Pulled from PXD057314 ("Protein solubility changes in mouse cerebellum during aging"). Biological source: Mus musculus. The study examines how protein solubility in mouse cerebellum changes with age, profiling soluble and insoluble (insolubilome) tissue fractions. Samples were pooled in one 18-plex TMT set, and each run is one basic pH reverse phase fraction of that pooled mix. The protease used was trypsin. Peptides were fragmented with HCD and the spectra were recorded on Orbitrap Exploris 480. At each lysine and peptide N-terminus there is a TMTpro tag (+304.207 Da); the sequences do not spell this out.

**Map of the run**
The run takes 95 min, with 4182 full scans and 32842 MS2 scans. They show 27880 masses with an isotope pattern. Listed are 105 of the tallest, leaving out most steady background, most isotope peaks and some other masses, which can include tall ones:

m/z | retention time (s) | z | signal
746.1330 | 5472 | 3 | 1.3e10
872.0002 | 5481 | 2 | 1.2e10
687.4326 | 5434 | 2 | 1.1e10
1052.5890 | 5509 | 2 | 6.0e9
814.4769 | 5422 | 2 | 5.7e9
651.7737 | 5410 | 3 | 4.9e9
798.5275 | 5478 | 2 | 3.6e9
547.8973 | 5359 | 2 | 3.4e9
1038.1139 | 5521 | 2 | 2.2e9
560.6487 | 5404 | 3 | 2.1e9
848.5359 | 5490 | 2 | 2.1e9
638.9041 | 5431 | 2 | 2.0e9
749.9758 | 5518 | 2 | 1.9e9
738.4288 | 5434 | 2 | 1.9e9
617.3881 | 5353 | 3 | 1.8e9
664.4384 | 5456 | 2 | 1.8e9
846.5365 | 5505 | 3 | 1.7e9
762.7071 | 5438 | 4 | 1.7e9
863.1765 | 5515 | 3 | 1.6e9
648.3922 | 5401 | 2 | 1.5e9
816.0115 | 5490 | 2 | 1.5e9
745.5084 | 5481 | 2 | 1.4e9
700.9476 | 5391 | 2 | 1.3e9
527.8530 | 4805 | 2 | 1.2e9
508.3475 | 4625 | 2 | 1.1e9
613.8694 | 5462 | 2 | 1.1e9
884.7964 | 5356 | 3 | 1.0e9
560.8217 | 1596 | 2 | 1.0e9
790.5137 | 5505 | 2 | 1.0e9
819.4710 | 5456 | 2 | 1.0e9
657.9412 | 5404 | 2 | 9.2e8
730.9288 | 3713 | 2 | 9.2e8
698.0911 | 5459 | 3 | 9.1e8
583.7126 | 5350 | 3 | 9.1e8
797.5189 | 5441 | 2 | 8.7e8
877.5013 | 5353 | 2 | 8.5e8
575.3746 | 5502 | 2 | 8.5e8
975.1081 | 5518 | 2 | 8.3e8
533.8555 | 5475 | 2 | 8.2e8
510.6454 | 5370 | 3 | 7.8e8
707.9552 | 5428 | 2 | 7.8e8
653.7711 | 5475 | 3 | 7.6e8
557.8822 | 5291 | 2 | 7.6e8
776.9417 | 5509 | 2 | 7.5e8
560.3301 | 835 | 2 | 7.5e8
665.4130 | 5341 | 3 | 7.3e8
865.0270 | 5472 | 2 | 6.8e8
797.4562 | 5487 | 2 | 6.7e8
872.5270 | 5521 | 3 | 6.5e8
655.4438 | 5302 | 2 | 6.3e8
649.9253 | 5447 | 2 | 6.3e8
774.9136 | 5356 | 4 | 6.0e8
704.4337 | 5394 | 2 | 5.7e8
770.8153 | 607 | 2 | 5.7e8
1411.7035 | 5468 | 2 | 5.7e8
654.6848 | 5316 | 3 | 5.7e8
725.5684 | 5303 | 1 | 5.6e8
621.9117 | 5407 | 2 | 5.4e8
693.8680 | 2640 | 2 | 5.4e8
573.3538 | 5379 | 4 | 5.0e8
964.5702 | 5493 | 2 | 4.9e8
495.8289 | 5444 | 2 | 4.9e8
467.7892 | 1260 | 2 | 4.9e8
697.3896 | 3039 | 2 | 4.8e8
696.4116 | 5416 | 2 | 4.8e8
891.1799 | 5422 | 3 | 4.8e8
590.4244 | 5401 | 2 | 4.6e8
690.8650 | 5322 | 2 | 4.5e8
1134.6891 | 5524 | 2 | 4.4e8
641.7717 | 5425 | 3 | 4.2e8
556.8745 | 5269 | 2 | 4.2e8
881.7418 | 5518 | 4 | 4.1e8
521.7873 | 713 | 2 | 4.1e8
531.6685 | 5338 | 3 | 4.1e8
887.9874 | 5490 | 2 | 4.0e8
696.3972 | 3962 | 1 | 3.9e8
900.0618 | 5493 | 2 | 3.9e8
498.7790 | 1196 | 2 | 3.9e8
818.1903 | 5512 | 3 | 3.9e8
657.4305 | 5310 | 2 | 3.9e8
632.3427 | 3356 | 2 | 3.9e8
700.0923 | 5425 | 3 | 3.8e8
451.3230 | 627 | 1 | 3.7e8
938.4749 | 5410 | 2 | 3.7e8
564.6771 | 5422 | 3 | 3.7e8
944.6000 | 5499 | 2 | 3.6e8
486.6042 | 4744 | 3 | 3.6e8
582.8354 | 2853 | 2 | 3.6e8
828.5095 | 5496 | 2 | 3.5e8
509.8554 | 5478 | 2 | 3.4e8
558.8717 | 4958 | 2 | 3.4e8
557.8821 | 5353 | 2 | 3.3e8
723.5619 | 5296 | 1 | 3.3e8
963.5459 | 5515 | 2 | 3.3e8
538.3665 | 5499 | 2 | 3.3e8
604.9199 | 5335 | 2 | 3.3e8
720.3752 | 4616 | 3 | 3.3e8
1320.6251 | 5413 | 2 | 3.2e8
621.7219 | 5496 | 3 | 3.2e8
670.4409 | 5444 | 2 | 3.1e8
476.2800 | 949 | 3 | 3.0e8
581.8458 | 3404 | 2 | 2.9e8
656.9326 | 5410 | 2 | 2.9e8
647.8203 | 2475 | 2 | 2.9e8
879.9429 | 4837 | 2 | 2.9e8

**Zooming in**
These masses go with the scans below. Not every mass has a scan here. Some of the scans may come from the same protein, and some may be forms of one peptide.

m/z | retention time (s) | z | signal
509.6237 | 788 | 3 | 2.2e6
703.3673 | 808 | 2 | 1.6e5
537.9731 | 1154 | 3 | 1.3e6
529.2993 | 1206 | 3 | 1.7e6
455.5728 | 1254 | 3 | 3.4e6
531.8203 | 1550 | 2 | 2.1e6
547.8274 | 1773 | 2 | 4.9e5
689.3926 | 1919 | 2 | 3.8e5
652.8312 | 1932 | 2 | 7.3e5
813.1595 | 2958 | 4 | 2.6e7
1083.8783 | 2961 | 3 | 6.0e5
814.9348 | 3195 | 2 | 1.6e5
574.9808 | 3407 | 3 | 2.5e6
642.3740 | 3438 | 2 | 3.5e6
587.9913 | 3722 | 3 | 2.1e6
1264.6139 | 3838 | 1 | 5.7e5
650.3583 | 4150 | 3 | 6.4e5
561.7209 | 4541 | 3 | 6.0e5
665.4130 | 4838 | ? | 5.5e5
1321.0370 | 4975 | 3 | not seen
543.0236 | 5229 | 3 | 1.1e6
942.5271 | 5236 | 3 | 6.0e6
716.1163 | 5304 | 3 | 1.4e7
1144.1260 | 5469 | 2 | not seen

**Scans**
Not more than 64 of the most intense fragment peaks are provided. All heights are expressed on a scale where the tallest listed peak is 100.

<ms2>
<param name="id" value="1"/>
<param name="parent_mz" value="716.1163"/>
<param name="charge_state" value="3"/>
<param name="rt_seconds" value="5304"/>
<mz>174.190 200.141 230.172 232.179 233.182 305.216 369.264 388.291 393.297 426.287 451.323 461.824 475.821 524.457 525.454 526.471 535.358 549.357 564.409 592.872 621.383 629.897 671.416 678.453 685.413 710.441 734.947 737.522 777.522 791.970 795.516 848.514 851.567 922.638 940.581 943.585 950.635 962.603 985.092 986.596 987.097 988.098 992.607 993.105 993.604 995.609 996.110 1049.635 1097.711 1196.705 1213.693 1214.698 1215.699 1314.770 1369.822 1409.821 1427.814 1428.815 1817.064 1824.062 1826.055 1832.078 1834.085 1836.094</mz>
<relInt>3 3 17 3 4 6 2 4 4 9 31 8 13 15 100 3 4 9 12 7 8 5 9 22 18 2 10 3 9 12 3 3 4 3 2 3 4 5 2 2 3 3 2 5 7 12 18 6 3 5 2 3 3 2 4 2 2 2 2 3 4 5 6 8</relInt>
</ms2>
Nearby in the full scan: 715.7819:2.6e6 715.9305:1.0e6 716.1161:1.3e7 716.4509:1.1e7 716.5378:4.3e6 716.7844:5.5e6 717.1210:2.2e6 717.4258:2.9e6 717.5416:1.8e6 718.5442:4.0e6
Interpretation: KNVFSGQVNIK 99%
Annotation: [(305.216, "intact tag"), (369.264, "b1^2+"), (426.287, "b2^2+"), (451.323, "y1"), (475.821, "b3^2+"), (549.357, "b4^2+"), (564.409, "y2"), (592.872, "b5^2+"), (621.383, "b6^2+"), (678.453, "y3"), (685.413, "b7^2+"), (710.441, "p-NH3^3+"), (734.947, "b8^2+"), (737.522, "b1"), (777.522, "y4"), (791.970, "b9^2+"), (848.514, "b10^2+"), (851.567, "b2"), (922.638, "a3"), (950.635, "b3"), (962.603, "y6"), (1049.635, "y7"), (1097.711, "b4"), (1196.705, "y8"), (1369.822, "b7"), (1409.821, "y10")]

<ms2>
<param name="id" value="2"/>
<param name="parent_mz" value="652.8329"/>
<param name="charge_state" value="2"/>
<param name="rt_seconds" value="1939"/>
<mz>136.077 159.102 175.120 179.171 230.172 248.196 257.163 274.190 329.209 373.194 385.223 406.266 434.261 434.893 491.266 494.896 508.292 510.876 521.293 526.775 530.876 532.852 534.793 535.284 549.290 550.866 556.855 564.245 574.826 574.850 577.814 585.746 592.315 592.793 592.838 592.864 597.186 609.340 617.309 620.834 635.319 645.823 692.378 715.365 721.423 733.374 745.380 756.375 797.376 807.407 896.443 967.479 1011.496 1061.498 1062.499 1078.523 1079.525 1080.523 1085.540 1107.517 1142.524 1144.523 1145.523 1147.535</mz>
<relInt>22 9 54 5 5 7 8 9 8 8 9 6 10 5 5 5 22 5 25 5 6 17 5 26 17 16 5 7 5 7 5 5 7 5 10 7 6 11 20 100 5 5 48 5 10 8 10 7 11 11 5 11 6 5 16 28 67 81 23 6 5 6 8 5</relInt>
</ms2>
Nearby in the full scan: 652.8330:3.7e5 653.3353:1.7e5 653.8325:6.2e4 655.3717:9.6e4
Interpretation: EDM(+15.99)TYAVR 99%
Annotation: [(136.077, "imm(Y)"), (175.120, "y1"), (257.163, "y2-NH3"), (274.190, "y2"), (406.266, "a1"), (434.261, "b1"), (491.266, "y4-NH3"), (508.292, "y4"), (521.293, "a2"), (549.290, "b2"), (592.315, "y5-NH3"), (609.340, "y5"), (620.834, "p-CH4SO^2+"), (692.378, "y6-CH4SO"), (733.374, "b4-CH4SO"), (756.375, "y6"), (797.376, "b4"), (807.407, "y7-CH4SO"), (896.443, "b5-CH4SO"), (967.479, "b6-CH4SO")]

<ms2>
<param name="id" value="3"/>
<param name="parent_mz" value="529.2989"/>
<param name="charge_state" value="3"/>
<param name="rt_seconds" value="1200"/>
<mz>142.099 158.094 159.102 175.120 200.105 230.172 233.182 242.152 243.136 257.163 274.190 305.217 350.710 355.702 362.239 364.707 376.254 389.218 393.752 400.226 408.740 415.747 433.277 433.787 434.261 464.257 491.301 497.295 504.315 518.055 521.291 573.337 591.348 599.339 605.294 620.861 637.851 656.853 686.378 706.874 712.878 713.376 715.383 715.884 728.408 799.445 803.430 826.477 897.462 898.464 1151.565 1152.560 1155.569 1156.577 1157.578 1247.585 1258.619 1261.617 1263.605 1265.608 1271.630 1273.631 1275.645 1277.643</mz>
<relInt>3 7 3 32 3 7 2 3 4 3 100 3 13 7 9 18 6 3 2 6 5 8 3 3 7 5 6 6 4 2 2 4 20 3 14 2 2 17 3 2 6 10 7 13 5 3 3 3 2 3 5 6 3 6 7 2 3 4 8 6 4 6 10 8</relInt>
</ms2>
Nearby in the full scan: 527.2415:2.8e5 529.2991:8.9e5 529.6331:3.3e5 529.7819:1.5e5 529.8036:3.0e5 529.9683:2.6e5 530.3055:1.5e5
Interpretation: EKDSEDVR 99%
Annotation: [(158.094, "y1-NH3"), (175.120, "y1"), (257.163, "y2-NH3"), (274.190, "y2"), (305.217, "intact tag"), (389.218, "y3"), (433.787, "b2^2+"), (434.261, "b1"), (491.301, "b3^2+"), (599.339, "b5^2+"), (605.294, "y5"), (656.853, "b6^2+")]

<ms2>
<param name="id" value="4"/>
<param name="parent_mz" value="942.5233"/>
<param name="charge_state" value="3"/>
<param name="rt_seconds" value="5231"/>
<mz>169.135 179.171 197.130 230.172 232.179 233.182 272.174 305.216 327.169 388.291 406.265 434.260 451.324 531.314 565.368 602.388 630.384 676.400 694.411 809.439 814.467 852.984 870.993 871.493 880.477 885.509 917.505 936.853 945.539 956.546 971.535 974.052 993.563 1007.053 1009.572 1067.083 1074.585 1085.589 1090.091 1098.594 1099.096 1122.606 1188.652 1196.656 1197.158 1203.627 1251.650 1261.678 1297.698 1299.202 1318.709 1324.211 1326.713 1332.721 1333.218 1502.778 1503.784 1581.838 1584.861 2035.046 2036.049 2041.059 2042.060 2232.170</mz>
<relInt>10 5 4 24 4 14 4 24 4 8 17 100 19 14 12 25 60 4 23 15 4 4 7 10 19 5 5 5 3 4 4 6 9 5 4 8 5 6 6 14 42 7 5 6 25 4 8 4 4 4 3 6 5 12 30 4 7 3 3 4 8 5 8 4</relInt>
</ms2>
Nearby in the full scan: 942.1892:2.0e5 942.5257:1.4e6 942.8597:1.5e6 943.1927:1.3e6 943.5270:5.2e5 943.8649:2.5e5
Interpretation: EPVPSAAEGKEELADENK 99%
Annotation: [(169.135, "PV-CO internal"), (197.130, "PV internal"), (305.216, "intact tag"), (327.169, "PSAA internal"), (406.265, "a1"), (434.260, "b1"), (451.324, "y1"), (531.314, "b2"), (565.368, "y2"), (602.388, "a3"), (630.384, "b3"), (676.400, "y3-H2O"), (694.411, "y3"), (809.439, "y4"), (814.467, "b5"), (870.993, "y10^2+"), (871.493, "y10^2+ M+1"), (880.477, "y5"), (885.509, "b6"), (936.853, "p-NH3^3+"), (956.546, "b7"), (993.563, "y6"), (1085.589, "b8"), (1090.091, "y15-NH3^2+"), (1098.594, "y15^2+"), (1122.606, "y7"), (1196.656, "y17^2+"), (1251.650, "y8")]

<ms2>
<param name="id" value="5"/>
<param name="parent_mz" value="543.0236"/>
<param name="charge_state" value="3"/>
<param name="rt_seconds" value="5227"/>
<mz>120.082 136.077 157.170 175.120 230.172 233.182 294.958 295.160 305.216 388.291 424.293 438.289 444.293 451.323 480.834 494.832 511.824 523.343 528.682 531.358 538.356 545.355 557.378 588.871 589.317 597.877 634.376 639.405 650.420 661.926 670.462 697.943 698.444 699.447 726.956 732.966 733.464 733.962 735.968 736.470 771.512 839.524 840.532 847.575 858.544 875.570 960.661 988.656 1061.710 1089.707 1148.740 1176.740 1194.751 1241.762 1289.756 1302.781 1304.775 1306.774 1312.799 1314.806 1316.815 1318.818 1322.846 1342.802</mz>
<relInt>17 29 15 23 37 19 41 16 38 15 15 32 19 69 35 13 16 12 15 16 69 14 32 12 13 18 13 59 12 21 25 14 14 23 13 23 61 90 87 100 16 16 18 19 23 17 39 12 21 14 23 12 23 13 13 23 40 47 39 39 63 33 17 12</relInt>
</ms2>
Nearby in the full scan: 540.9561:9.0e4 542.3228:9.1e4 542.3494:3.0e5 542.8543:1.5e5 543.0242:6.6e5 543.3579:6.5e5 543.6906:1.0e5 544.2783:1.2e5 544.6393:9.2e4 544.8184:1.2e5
Interpretation: RLLTSITSK 99%
Annotation: [(305.216, "intact tag"), (438.289, "b5^2+"), (451.323, "y1"), (494.832, "b6^2+"), (538.356, "y2"), (545.355, "b7^2+"), (557.378, "b2-NH3"), (588.871, "b8^2+"), (639.405, "y3"), (670.462, "b3-NH3"), (771.512, "b4-NH3"), (839.524, "y5"), (847.575, "a5"), (858.544, "b5-NH3"), (875.570, "b5"), (960.661, "a6"), (988.656, "b6"), (1061.710, "a7"), (1089.707, "b7"), (1148.740, "y8-H2O"), (1176.740, "b8")]

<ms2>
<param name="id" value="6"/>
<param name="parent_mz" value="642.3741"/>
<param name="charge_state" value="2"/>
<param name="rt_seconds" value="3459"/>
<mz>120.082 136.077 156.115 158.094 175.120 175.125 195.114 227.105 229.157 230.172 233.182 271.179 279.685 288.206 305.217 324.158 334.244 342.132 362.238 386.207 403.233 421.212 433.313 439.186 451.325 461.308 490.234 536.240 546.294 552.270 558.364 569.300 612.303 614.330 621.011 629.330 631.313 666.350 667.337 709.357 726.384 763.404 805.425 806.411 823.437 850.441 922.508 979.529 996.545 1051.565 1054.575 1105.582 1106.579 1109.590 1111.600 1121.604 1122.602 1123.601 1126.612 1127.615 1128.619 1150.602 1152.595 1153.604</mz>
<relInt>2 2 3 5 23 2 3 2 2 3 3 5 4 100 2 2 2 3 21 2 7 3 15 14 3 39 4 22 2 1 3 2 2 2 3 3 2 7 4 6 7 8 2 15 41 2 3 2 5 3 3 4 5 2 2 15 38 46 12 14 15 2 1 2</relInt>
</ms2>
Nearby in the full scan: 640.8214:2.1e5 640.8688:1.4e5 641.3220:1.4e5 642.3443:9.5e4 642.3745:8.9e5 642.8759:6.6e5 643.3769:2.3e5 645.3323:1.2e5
Interpretation: GVPPPEDLR 99%
Annotation: [(158.094, "y1-NH3"), (175.120, "y1"), (195.114, "PP internal"), (227.105, "PE internal"), (271.179, "y2-NH3"), (288.206, "y2"), (305.217, "intact tag"), (324.158, "PPE internal"), (334.244, "a1"), (342.132, "PED internal"), (362.238, "b1"), (386.207, "y3-NH3"), (403.233, "y3"), (421.212, "PPPE internal"), (433.313, "a2"), (439.186, "PPED internal"), (461.308, "b2"), (536.240, "PPPED internal"), (552.270, "PPEDL internal"), (558.364, "b3"), (612.303, "y5-NH3"), (629.330, "y5"), (709.357, "y6-NH3"), (726.384, "y6"), (805.425, "y7-H2O"), (806.411, "y7-NH3"), (823.437, "y7"), (922.508, "y8"), (996.545, "b7")]

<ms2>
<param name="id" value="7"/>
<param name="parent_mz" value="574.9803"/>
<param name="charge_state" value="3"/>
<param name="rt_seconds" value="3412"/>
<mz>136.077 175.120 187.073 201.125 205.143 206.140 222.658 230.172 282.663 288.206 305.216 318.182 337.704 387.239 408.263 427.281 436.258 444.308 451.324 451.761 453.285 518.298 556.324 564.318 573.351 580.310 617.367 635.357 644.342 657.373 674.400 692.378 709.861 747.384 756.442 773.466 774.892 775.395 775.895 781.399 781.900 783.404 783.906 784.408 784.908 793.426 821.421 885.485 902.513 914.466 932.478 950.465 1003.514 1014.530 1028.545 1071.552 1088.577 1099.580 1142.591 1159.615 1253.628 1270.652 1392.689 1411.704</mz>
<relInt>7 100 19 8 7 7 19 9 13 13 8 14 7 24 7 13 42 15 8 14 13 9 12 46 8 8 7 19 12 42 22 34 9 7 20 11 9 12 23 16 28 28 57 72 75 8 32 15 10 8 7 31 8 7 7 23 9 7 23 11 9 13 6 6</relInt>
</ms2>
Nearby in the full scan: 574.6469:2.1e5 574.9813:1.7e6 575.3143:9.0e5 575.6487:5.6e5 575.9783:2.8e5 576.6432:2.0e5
Interpretation: MQAGEEVTELRR 99%
Annotation: [(175.120, "y1"), (187.073, "GE internal"), (201.125, "VT internal"), (222.658, "y3^2+"), (305.216, "intact tag"), (337.704, "y5^2+"), (387.239, "y6^2+"), (408.263, "a1"), (427.281, "y3-NH3"), (436.258, "b1"), (444.308, "y3"), (451.761, "y7^2+"), (556.324, "y4-NH3"), (564.318, "b2"), (573.351, "y4"), (580.310, "y10^2+"), (635.357, "b3"), (644.342, "y11^2+"), (657.373, "y5-NH3"), (674.400, "y5"), (692.378, "b4"), (756.442, "y6-NH3"), (773.466, "y6"), (793.426, "a5"), (821.421, "b5"), (885.485, "y7-NH3"), (902.513, "y7"), (950.465, "b6"), (1014.530, "y8-NH3"), (1071.552, "y9-NH3"), (1088.577, "y9"), (1142.591, "y10-NH3"), (1159.615, "y10"), (1270.652, "y11-NH3")]

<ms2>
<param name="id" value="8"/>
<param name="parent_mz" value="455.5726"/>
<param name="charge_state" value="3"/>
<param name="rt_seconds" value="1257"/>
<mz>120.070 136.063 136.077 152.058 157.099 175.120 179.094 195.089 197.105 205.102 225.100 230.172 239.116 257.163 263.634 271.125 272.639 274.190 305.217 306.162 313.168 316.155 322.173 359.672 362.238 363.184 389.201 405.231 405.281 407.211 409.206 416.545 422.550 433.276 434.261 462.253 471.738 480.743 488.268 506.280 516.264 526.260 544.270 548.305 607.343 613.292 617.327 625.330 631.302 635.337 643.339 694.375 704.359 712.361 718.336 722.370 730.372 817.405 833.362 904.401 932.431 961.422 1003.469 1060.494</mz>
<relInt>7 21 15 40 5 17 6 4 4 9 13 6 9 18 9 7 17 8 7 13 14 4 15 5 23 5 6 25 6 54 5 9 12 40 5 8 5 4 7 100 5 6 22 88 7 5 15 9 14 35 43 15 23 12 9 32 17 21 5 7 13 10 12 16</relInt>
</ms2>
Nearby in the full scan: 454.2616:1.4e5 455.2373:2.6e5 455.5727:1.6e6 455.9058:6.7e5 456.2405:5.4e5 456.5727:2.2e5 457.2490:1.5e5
Interpretation: GADSSHTMRV 99%
Annotation: [(197.105, "SH-CO internal"), (225.100, "SH internal"), (239.116, "HT internal"), (257.163, "y2-NH3"), (274.190, "y2"), (305.217, "intact tag"), (313.168, "y5-H2O^2+"), (322.173, "y5^2+"), (362.238, "b1"), (389.201, "TMR internal"), (405.231, "y3"), (405.281, "a2"), (409.206, "y7^2+"), (433.276, "b2"), (471.738, "b7-H2O^2+"), (480.743, "b7^2+"), (488.268, "y4-H2O"), (506.280, "y4"), (526.260, "HTMR internal"), (548.305, "b3"), (607.343, "a4"), (617.327, "b4-H2O"), (625.330, "y5-H2O"), (635.337, "b4"), (643.339, "y5"), (694.375, "a5"), (704.359, "b5-H2O"), (712.361, "y6-H2O"), (722.370, "b5"), (730.372, "y6"), (817.405, "y7"), (932.431, "y8"), (1003.469, "y9")]

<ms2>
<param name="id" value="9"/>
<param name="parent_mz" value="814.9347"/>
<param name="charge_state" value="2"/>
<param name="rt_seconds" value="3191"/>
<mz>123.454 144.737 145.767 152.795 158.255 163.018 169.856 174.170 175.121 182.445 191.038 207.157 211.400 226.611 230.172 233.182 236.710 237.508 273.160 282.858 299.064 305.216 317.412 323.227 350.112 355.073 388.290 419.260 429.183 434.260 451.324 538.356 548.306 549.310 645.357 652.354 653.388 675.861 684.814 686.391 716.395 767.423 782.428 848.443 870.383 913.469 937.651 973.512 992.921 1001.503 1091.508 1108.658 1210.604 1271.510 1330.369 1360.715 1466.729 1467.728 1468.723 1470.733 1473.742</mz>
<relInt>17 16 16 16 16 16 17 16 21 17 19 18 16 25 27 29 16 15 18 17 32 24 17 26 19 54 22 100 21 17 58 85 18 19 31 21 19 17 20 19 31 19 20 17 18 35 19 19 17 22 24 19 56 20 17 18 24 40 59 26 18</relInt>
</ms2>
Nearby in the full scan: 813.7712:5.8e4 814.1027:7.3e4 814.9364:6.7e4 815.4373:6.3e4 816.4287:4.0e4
Interpretation: NPEAMEDSK 99%
Annotation: [(305.216, "intact tag"), (419.260, "b1"), (429.183, "PEAM internal"), (451.324, "y1"), (538.356, "y2"), (645.357, "b3"), (653.388, "y3"), (716.395, "b4"), (782.428, "y4"), (913.469, "y5"), (1091.508, "b7"), (1210.604, "y8")]

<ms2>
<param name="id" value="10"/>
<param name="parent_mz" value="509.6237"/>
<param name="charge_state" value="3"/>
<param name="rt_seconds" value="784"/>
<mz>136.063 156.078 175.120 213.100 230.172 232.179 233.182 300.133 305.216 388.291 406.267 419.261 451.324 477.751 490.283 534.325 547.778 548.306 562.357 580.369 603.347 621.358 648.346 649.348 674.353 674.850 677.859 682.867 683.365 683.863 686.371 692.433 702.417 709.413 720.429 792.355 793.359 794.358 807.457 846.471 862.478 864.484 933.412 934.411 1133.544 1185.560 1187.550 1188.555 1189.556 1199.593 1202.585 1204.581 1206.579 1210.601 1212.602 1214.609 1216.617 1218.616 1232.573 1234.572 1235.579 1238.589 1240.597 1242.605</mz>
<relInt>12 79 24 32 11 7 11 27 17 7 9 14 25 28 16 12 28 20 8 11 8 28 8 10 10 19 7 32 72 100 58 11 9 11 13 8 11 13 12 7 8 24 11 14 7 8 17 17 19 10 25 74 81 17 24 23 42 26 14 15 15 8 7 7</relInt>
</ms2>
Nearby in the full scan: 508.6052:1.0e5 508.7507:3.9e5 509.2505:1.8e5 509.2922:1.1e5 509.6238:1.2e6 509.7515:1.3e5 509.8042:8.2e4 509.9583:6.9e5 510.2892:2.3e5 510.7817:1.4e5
Interpretation: NENREEK 90%
Annotation: [(305.216, "intact tag"), (419.261, "b1"), (451.324, "y1"), (490.283, "y5^2+"), (548.306, "b2"), (562.357, "y2-H2O"), (580.369, "y2"), (709.413, "y3")]

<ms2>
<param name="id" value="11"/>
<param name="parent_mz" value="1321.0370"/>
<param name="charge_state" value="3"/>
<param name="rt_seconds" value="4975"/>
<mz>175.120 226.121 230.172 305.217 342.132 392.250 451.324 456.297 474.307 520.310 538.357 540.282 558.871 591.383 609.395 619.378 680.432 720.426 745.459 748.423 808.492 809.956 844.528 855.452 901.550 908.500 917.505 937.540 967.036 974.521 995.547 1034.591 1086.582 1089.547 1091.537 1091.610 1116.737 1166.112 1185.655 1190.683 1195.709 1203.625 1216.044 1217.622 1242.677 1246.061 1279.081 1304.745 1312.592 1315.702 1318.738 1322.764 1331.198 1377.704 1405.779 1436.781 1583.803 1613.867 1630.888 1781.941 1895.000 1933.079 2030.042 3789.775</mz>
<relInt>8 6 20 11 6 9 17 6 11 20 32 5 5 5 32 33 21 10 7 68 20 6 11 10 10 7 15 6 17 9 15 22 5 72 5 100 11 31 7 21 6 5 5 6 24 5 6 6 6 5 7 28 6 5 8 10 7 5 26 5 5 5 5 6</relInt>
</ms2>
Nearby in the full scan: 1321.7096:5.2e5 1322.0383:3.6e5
Interpretation: SQVEPEDPKSQVGPEDPQSQVGPEQAASK 99%
Annotation: [(226.121, "PQ internal"), (305.217, "intact tag"), (342.132, "PED internal"), (392.250, "b1"), (451.324, "y1"), (520.310, "b2"), (538.357, "y2"), (540.282, "PQSQV internal"), (591.383, "a3"), (609.395, "y3"), (619.378, "b3"), (680.432, "y4"), (720.426, "a4"), (745.459, "PKSQ internal"), (748.423, "b4"), (808.492, "y5"), (809.956, "b9^2+"), (844.528, "PKSQV internal"), (901.550, "PKSQVG internal"), (908.500, "b11-H2O^2+"), (917.505, "b11^2+"), (937.540, "y6"), (967.036, "b12^2+"), (974.521, "b6"), (995.547, "b13^2+"), (1034.591, "y7"), (1089.547, "b7"), (1091.610, "y8"), (1166.112, "b16^2+"), (1190.683, "y9"), (1318.738, "y10"), (1377.704, "b20-NH3^2+"), (1405.779, "y11"), (1436.781, "y22^2+"), (1613.867, "y13-NH3"), (1630.888, "y13"), (1933.079, "b12")]

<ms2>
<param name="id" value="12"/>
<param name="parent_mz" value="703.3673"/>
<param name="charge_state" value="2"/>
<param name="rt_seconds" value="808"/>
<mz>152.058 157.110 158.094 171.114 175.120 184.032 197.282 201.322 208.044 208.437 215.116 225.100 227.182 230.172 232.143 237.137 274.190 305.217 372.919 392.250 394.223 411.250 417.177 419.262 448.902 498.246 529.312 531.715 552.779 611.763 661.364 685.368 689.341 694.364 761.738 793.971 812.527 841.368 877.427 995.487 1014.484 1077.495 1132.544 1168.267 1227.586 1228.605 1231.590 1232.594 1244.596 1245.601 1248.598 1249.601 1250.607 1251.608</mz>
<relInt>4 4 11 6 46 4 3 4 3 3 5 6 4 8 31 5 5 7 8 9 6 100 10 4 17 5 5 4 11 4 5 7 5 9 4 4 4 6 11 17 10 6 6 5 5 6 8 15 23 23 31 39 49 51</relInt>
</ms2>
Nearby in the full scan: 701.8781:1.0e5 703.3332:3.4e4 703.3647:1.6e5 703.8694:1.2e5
Interpretation: SHSTYDHVR 99%
Annotation: [(157.110, "y1-H2O"), (158.094, "y1-NH3"), (175.120, "y1"), (274.190, "y2"), (305.217, "intact tag"), (392.250, "b1"), (394.223, "y3-NH3"), (411.250, "y3"), (498.246, "b6^2+"), (529.312, "b2"), (689.341, "y5"), (694.364, "p-H2O^2+"), (877.427, "y7"), (995.487, "b6"), (1014.484, "y8"), (1132.544, "b7")]

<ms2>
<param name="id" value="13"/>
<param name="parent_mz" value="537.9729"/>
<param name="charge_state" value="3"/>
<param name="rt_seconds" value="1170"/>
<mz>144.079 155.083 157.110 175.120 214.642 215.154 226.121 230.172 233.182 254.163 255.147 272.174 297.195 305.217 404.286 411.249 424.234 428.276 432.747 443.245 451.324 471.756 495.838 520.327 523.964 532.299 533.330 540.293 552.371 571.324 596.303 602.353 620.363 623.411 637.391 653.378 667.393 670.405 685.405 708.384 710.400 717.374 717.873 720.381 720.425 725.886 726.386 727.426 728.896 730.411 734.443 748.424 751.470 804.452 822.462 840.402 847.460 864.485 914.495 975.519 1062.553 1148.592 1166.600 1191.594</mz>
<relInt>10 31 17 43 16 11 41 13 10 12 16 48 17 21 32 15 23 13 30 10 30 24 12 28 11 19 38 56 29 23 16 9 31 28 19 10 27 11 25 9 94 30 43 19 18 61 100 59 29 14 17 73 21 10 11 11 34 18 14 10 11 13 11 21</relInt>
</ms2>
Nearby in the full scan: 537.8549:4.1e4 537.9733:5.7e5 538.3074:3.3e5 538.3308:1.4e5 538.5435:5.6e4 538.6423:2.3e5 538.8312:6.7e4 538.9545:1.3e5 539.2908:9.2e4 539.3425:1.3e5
Interpretation: VESQHGIERPR 99%
Annotation: [(157.110, "y1-H2O"), (175.120, "y1"), (214.642, "y3^2+"), (254.163, "y2-H2O"), (255.147, "y2-NH3"), (272.174, "y2"), (305.217, "intact tag"), (404.286, "b1"), (411.249, "y3-NH3"), (424.234, "y7-NH3^2+"), (428.276, "y3"), (432.747, "y7^2+"), (443.245, "b5^2+"), (471.756, "b6^2+"), (532.299, "p-NH3^3+"), (533.330, "b2"), (540.293, "y9^2+"), (596.303, "y10-NH3^2+"), (602.353, "b3-H2O"), (620.363, "b3"), (653.378, "y5-NH3"), (670.405, "y5"), (710.400, "y6-NH3"), (720.425, "a4"), (727.426, "y6"), (730.411, "b4-H2O"), (748.424, "b4"), (847.460, "y7-NH3"), (864.485, "y7"), (975.519, "y8-NH3"), (1062.553, "y9-NH3"), (1191.594, "y10-NH3")]

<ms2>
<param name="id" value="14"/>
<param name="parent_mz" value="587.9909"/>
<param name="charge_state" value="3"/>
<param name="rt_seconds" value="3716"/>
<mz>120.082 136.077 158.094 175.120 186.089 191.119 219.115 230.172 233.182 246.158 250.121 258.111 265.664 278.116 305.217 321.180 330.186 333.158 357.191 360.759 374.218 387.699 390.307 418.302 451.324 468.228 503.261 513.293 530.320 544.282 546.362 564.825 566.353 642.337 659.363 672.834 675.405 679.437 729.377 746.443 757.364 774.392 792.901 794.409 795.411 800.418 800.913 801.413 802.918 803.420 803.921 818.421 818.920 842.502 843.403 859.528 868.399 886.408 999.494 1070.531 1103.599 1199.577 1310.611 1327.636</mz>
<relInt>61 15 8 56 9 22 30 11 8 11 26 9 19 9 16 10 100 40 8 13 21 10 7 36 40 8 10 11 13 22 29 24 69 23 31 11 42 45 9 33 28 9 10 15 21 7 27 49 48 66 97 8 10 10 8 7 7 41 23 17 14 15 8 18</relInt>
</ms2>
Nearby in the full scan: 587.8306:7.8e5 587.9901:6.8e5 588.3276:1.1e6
Interpretation: LQEALEDERQAR 99%
Annotation: [(158.094, "y1-NH3"), (175.120, "y1"), (246.158, "y2"), (258.111, "QE internal"), (265.664, "y4^2+"), (305.217, "intact tag"), (321.180, "y5-H2O^2+"), (330.186, "y5^2+"), (357.191, "y3-NH3"), (374.218, "y3"), (387.699, "y6^2+"), (390.307, "a1"), (418.302, "b1"), (513.293, "y4-NH3"), (530.320, "y4"), (544.282, "y9^2+"), (546.362, "b2"), (642.337, "y5-NH3"), (659.363, "y5"), (672.834, "y11^2+"), (675.405, "b3"), (746.443, "b4"), (757.364, "y6-NH3"), (774.392, "y6"), (842.502, "b5-NH3"), (859.528, "b5"), (886.408, "y7-NH3"), (999.494, "y8-NH3"), (1070.531, "y9-NH3"), (1103.599, "b7"), (1199.577, "y10-NH3"), (1327.636, "y11-NH3")]

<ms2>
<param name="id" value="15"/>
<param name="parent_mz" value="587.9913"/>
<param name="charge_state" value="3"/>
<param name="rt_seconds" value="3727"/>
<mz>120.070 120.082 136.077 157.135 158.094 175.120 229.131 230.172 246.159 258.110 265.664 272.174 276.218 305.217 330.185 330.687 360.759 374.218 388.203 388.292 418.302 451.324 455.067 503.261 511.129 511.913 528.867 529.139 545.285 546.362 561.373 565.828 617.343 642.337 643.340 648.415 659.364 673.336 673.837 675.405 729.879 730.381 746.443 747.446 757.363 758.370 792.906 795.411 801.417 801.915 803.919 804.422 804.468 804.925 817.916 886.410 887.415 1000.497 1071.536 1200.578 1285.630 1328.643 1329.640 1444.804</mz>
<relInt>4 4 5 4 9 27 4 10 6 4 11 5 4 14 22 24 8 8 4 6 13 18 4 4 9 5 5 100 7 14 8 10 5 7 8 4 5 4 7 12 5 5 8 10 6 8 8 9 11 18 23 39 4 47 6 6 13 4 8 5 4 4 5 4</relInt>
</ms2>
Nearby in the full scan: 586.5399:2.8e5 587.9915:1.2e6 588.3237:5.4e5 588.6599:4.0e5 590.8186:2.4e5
The same precursor as scan 14 and at about the same time. Recurring here: that scan's b3, b4, y1, y2, y3, y4^2+, y5 and y5^2+.
Interpretation: LQEALEDERQAR 99%
Annotation: [(158.094, "y1-NH3"), (175.120, "y1"), (229.131, "y2-NH3"), (246.159, "y2"), (265.664, "y4^2+"), (305.217, "intact tag"), (330.185, "y5^2+"), (374.218, "y3"), (418.302, "b1"), (546.362, "b2"), (642.337, "y5-NH3"), (659.364, "y5"), (675.405, "b3"), (746.443, "b4"), (757.363, "y6-NH3"), (886.410, "y7-NH3")]

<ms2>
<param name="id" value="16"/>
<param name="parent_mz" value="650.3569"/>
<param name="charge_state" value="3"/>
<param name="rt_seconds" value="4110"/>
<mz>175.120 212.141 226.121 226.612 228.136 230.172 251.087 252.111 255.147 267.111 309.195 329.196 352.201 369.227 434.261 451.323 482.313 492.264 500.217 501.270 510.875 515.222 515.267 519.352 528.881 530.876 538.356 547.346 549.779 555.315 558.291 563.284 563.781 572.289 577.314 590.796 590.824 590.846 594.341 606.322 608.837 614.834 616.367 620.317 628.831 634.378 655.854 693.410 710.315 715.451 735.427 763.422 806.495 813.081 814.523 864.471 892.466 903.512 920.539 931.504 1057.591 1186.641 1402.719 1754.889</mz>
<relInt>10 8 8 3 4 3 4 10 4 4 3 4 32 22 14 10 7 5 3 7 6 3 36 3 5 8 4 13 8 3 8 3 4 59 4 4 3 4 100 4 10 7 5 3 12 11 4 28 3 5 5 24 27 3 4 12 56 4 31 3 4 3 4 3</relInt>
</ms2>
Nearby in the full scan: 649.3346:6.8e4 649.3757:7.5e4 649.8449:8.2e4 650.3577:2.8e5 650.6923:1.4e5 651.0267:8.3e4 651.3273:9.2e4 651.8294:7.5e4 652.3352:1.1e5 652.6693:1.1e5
Interpretation: EISEEHNLVPQPPR 99%
Annotation: [(175.120, "y1"), (226.121, "PQ internal"), (228.136, "NL internal"), (252.111, "HN internal"), (255.147, "y2-NH3"), (267.111, "EH internal"), (352.201, "y3-NH3"), (369.227, "y3"), (434.261, "b1"), (515.267, "b6^2+"), (519.352, "a2"), (547.346, "b2"), (563.284, "b7-H2O^2+"), (563.781, "b7-NH3^2+"), (572.289, "b7^2+"), (577.314, "y5-NH3"), (594.341, "y5"), (616.367, "b3-H2O"), (620.317, "b8-NH3^2+"), (628.831, "b8^2+"), (634.378, "b3"), (693.410, "y6"), (735.427, "a4"), (763.422, "b4"), (806.495, "y7"), (864.471, "a5"), (892.466, "b5"), (903.512, "y8-NH3"), (920.539, "y8"), (1057.591, "y9"), (1186.641, "y10"), (1402.719, "y12")]

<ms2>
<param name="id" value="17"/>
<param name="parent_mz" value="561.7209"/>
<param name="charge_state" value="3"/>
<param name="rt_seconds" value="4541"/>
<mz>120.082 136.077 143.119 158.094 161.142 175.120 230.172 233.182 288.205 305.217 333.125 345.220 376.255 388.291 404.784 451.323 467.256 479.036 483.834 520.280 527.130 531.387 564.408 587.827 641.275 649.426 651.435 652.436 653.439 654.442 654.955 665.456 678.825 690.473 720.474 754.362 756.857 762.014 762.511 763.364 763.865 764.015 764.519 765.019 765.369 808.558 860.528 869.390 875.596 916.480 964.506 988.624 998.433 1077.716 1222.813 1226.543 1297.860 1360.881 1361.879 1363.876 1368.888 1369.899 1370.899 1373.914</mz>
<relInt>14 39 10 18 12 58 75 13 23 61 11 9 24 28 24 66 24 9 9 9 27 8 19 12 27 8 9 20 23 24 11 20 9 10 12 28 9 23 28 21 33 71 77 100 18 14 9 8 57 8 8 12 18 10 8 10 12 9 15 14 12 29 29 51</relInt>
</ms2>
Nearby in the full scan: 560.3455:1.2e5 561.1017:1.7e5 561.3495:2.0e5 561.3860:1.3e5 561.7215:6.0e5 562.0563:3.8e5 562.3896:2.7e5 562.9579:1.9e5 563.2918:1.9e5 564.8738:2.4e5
Interpretation: AKPLTLK 95%
Annotation: [(305.217, "intact tag"), (376.255, "b1"), (404.784, "b2^2+"), (451.323, "y1"), (564.408, "y2"), (665.456, "y3"), (808.558, "b2"), (875.596, "y5")]

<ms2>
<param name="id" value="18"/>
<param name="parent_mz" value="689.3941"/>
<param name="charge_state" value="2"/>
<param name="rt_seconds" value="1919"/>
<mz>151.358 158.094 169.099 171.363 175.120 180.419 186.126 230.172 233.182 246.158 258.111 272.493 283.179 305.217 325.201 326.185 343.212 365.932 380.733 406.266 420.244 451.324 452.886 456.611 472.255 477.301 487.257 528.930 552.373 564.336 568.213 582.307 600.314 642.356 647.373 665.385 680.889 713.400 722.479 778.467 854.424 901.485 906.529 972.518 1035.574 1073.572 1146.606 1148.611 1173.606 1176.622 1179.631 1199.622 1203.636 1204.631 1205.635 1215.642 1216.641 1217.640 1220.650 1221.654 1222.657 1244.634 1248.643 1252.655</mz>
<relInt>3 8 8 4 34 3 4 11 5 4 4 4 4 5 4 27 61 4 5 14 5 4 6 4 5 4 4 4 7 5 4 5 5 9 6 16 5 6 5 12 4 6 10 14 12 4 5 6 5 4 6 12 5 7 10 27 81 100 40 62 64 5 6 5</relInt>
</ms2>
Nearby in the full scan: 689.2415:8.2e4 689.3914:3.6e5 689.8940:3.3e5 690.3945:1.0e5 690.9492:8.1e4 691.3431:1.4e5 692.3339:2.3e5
Interpretation: TASTIQEPAR 99%
Annotation: [(158.094, "y1-NH3"), (175.120, "y1"), (246.158, "y2"), (305.217, "intact tag"), (325.201, "y3-H2O"), (326.185, "y3-NH3"), (343.212, "y3"), (406.266, "b1"), (472.255, "y4"), (477.301, "b2"), (564.336, "b3"), (582.307, "y5-H2O"), (600.314, "y5"), (647.373, "b4-H2O"), (665.385, "b4"), (713.400, "y6"), (778.467, "b5"), (901.485, "y8"), (906.529, "b6"), (972.518, "y9"), (1035.574, "b7")]

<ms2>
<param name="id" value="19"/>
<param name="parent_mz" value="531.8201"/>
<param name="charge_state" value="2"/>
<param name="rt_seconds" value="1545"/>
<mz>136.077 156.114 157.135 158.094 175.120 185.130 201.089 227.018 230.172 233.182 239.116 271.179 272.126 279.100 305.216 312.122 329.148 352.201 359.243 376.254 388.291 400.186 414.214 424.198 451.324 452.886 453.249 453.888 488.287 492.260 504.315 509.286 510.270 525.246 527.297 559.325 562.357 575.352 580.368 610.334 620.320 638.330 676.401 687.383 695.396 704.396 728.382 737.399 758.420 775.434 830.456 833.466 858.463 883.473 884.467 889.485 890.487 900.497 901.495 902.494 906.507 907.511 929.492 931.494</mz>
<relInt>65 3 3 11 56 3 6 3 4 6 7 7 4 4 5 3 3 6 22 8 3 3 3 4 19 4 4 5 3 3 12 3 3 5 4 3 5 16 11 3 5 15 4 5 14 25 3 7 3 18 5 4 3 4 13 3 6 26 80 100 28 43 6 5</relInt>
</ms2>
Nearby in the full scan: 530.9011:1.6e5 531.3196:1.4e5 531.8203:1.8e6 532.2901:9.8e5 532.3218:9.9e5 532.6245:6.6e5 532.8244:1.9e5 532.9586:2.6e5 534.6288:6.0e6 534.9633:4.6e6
Interpretation: AQAEALR 98%
Annotation: [(158.094, "y1-NH3"), (175.120, "y1"), (271.179, "y2-NH3"), (272.126, "AEA internal"), (305.216, "intact tag"), (329.148, "QAE internal"), (359.243, "y3"), (376.254, "b1"), (400.186, "QAEA internal"), (488.287, "y4"), (504.315, "b2"), (559.325, "y5"), (575.352, "b3"), (676.401, "a4"), (687.383, "y6"), (704.396, "b4"), (775.434, "b5")]

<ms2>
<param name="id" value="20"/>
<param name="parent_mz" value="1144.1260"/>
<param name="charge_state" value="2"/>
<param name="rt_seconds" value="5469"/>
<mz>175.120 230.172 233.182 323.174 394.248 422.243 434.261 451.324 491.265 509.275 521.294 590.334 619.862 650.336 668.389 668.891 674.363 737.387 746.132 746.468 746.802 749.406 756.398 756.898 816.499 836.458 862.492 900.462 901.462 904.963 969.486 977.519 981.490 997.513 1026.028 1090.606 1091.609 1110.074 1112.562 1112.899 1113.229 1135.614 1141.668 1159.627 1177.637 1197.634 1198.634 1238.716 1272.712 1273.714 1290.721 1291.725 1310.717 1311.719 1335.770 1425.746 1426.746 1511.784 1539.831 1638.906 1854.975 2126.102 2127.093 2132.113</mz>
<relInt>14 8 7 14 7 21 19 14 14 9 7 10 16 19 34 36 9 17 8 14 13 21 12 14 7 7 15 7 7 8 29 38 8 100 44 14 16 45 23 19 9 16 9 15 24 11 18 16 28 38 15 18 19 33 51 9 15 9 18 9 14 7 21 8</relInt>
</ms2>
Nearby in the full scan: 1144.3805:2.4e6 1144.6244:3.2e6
Interpretation: ESEVLDLSIPPEAAATGQR 90%
Annotation: [(175.120, "y1"), (434.261, "b1"), (521.294, "b2"), (650.336, "b3"), (674.363, "y7"), (749.406, "b4"), (862.492, "b5"), (900.462, "y9"), (901.462, "y9 M+1"), (977.519, "b6"), (997.513, "y10"), (1090.606, "b7"), (1091.609, "b7 M+1"), (1135.614, "p-NH3^2+"), (1159.627, "b8-H2O"), (1177.637, "b8"), (1197.634, "y12"), (1272.712, "b9-H2O"), (1273.714, "b9-H2O M+1"), (1290.721, "b9"), (1291.725, "b9 M+1"), (1310.717, "y13"), (1425.746, "y14"), (1426.746, "y14 M+1")]

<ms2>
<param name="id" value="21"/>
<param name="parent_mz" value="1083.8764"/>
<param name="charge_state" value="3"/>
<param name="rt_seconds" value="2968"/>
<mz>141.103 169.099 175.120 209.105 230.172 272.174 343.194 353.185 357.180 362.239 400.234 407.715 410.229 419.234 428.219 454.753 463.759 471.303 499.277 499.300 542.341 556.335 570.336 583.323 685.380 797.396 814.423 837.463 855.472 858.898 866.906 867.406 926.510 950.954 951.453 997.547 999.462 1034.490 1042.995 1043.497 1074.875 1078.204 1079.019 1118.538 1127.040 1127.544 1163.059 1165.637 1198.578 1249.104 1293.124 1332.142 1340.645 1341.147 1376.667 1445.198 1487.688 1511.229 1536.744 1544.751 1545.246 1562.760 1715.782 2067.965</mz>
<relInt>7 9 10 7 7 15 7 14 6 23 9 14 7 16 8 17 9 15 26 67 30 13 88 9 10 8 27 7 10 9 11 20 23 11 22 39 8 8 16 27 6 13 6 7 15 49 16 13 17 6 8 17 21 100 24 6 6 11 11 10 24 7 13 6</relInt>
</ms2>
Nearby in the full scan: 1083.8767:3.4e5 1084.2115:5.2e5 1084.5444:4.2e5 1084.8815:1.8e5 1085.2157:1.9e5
Interpretation: GHAPSTAAPAPSPAPMSSSVQSDEERQPR 99%
Annotation: [(141.103, "AP-CO internal"), (169.099, "AP internal"), (175.120, "y1"), (209.105, "HA internal"), (272.174, "y2"), (343.194, "y5^2+"), (353.185, "PAPS internal"), (357.180, "APST internal"), (362.239, "b1"), (400.234, "y3"), (407.715, "y6^2+"), (419.234, "b6-H2O^2+"), (428.219, "PSTAA internal"), (454.753, "b7-H2O^2+"), (463.759, "b7^2+"), (471.303, "a2"), (499.277, "b8^2+"), (499.300, "b2"), (542.341, "a3"), (556.335, "y4"), (570.336, "b3"), (583.323, "b10^2+"), (685.380, "y5"), (797.396, "y6-NH3"), (814.423, "y6"), (837.463, "b6-H2O"), (855.472, "b6"), (866.906, "y15^2+"), (867.406, "y15^2+ M+1"), (926.510, "b7"), (950.954, "y17^2+"), (951.453, "y17^2+ M+1"), (997.547, "b8"), (999.462, "y8-NH3"), (1034.490, "y19-NH3^2+"), (1042.995, "y19^2+"), (1043.497, "y19^2+ M+1"), (1078.204, "p-NH3^3+"), (1118.538, "y21-NH3^2+"), (1127.040, "y21^2+"), (1165.637, "b10"), (1332.142, "y26-NH3^2+"), (1340.645, "y26^2+"), (1487.688, "y13-NH3"), (1715.782, "y15-NH3"), (2067.965, "y19-NH3")]

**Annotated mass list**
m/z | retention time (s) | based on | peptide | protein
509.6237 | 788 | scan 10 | NENREEK | Cnksr2
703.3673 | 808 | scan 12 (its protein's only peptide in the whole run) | SHSTYDHVR | Gpr158 (rests on one peptide)
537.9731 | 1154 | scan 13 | VESQHGIERPR | Pclo
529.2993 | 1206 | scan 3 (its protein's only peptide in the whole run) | EKDSEDVR | Larp4 (rests on one peptide)
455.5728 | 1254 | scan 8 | GADSSHTMRV | Plekha6
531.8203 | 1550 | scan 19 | AQAEALR | Cbx6
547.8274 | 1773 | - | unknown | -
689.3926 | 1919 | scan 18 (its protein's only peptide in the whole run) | TASTIQEPAR | D17h6s53e (rests on one peptide)
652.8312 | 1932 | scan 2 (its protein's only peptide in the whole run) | EDM(+15.99)TYAVR | Srsf1 (rests on one peptide)
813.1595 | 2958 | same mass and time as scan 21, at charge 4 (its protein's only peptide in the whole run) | GHAPSTAAPAPSPAPMSSSVQSDEERQPR | Tmem163 (rests on one peptide)
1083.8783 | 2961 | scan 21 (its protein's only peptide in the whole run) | GHAPSTAAPAPSPAPMSSSVQSDEERQPR | Tmem163 (rests on one peptide)
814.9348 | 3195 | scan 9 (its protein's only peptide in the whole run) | NPEAMEDSK | Cdh6 (rests on one peptide)
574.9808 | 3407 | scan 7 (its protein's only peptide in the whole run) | MQAGEEVTELRR | Rbm26 (rests on one peptide)
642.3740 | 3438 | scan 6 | GVPPPEDLR | Plekha6
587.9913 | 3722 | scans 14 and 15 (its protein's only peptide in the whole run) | LQEALEDERQAR | Swap70 (rests on one peptide)
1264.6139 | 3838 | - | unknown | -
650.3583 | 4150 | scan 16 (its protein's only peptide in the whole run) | EISEEHNLVPQPPR | Pold2 (rests on one peptide)
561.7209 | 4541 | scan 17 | AKPLTLK | Ogfr (or a close relative)
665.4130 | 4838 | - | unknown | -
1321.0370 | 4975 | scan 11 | SQVEPEDPKSQVGPEDPQSQVGPEQAASK | Ogfr
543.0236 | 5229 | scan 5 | RLLTSITSK | Anln
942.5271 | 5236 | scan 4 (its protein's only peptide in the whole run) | EPVPSAAEGKEELADENK | Cavin2 (rests on one peptide)
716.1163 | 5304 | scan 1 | KNVFSGQVNIK | Anln
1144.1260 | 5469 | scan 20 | ESEVLDLSIPPEAAATGQR | Cbx6

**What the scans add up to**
- Scans 1 and 5: 2 peptides of Anillin (Anln, Q8K298). These scans cover residues 702-712 and 906-914 of its 1121 residues.
- Scans 6 and 8: 2 peptides of Pleckstrin homology domain-containing family A member 6 (Plekha6, Q7TQG1). These scans cover residues 327-335 and 1164-1173 of its 1173 residues.
- Scans 11 and 17: 2 peptides of Opioid growth factor receptor (Ogfr, Q99PG2). These scans cover residues 136-142 and 572-600 of its 633 residues. 1 of the peptides could also come from a close relative.
- Scans 19 and 20: 2 peptides of Chromobox protein homolog 6 (Cbx6, Q9DBY5). These scans cover residues 85-91 and 310-328 of its 414 residues.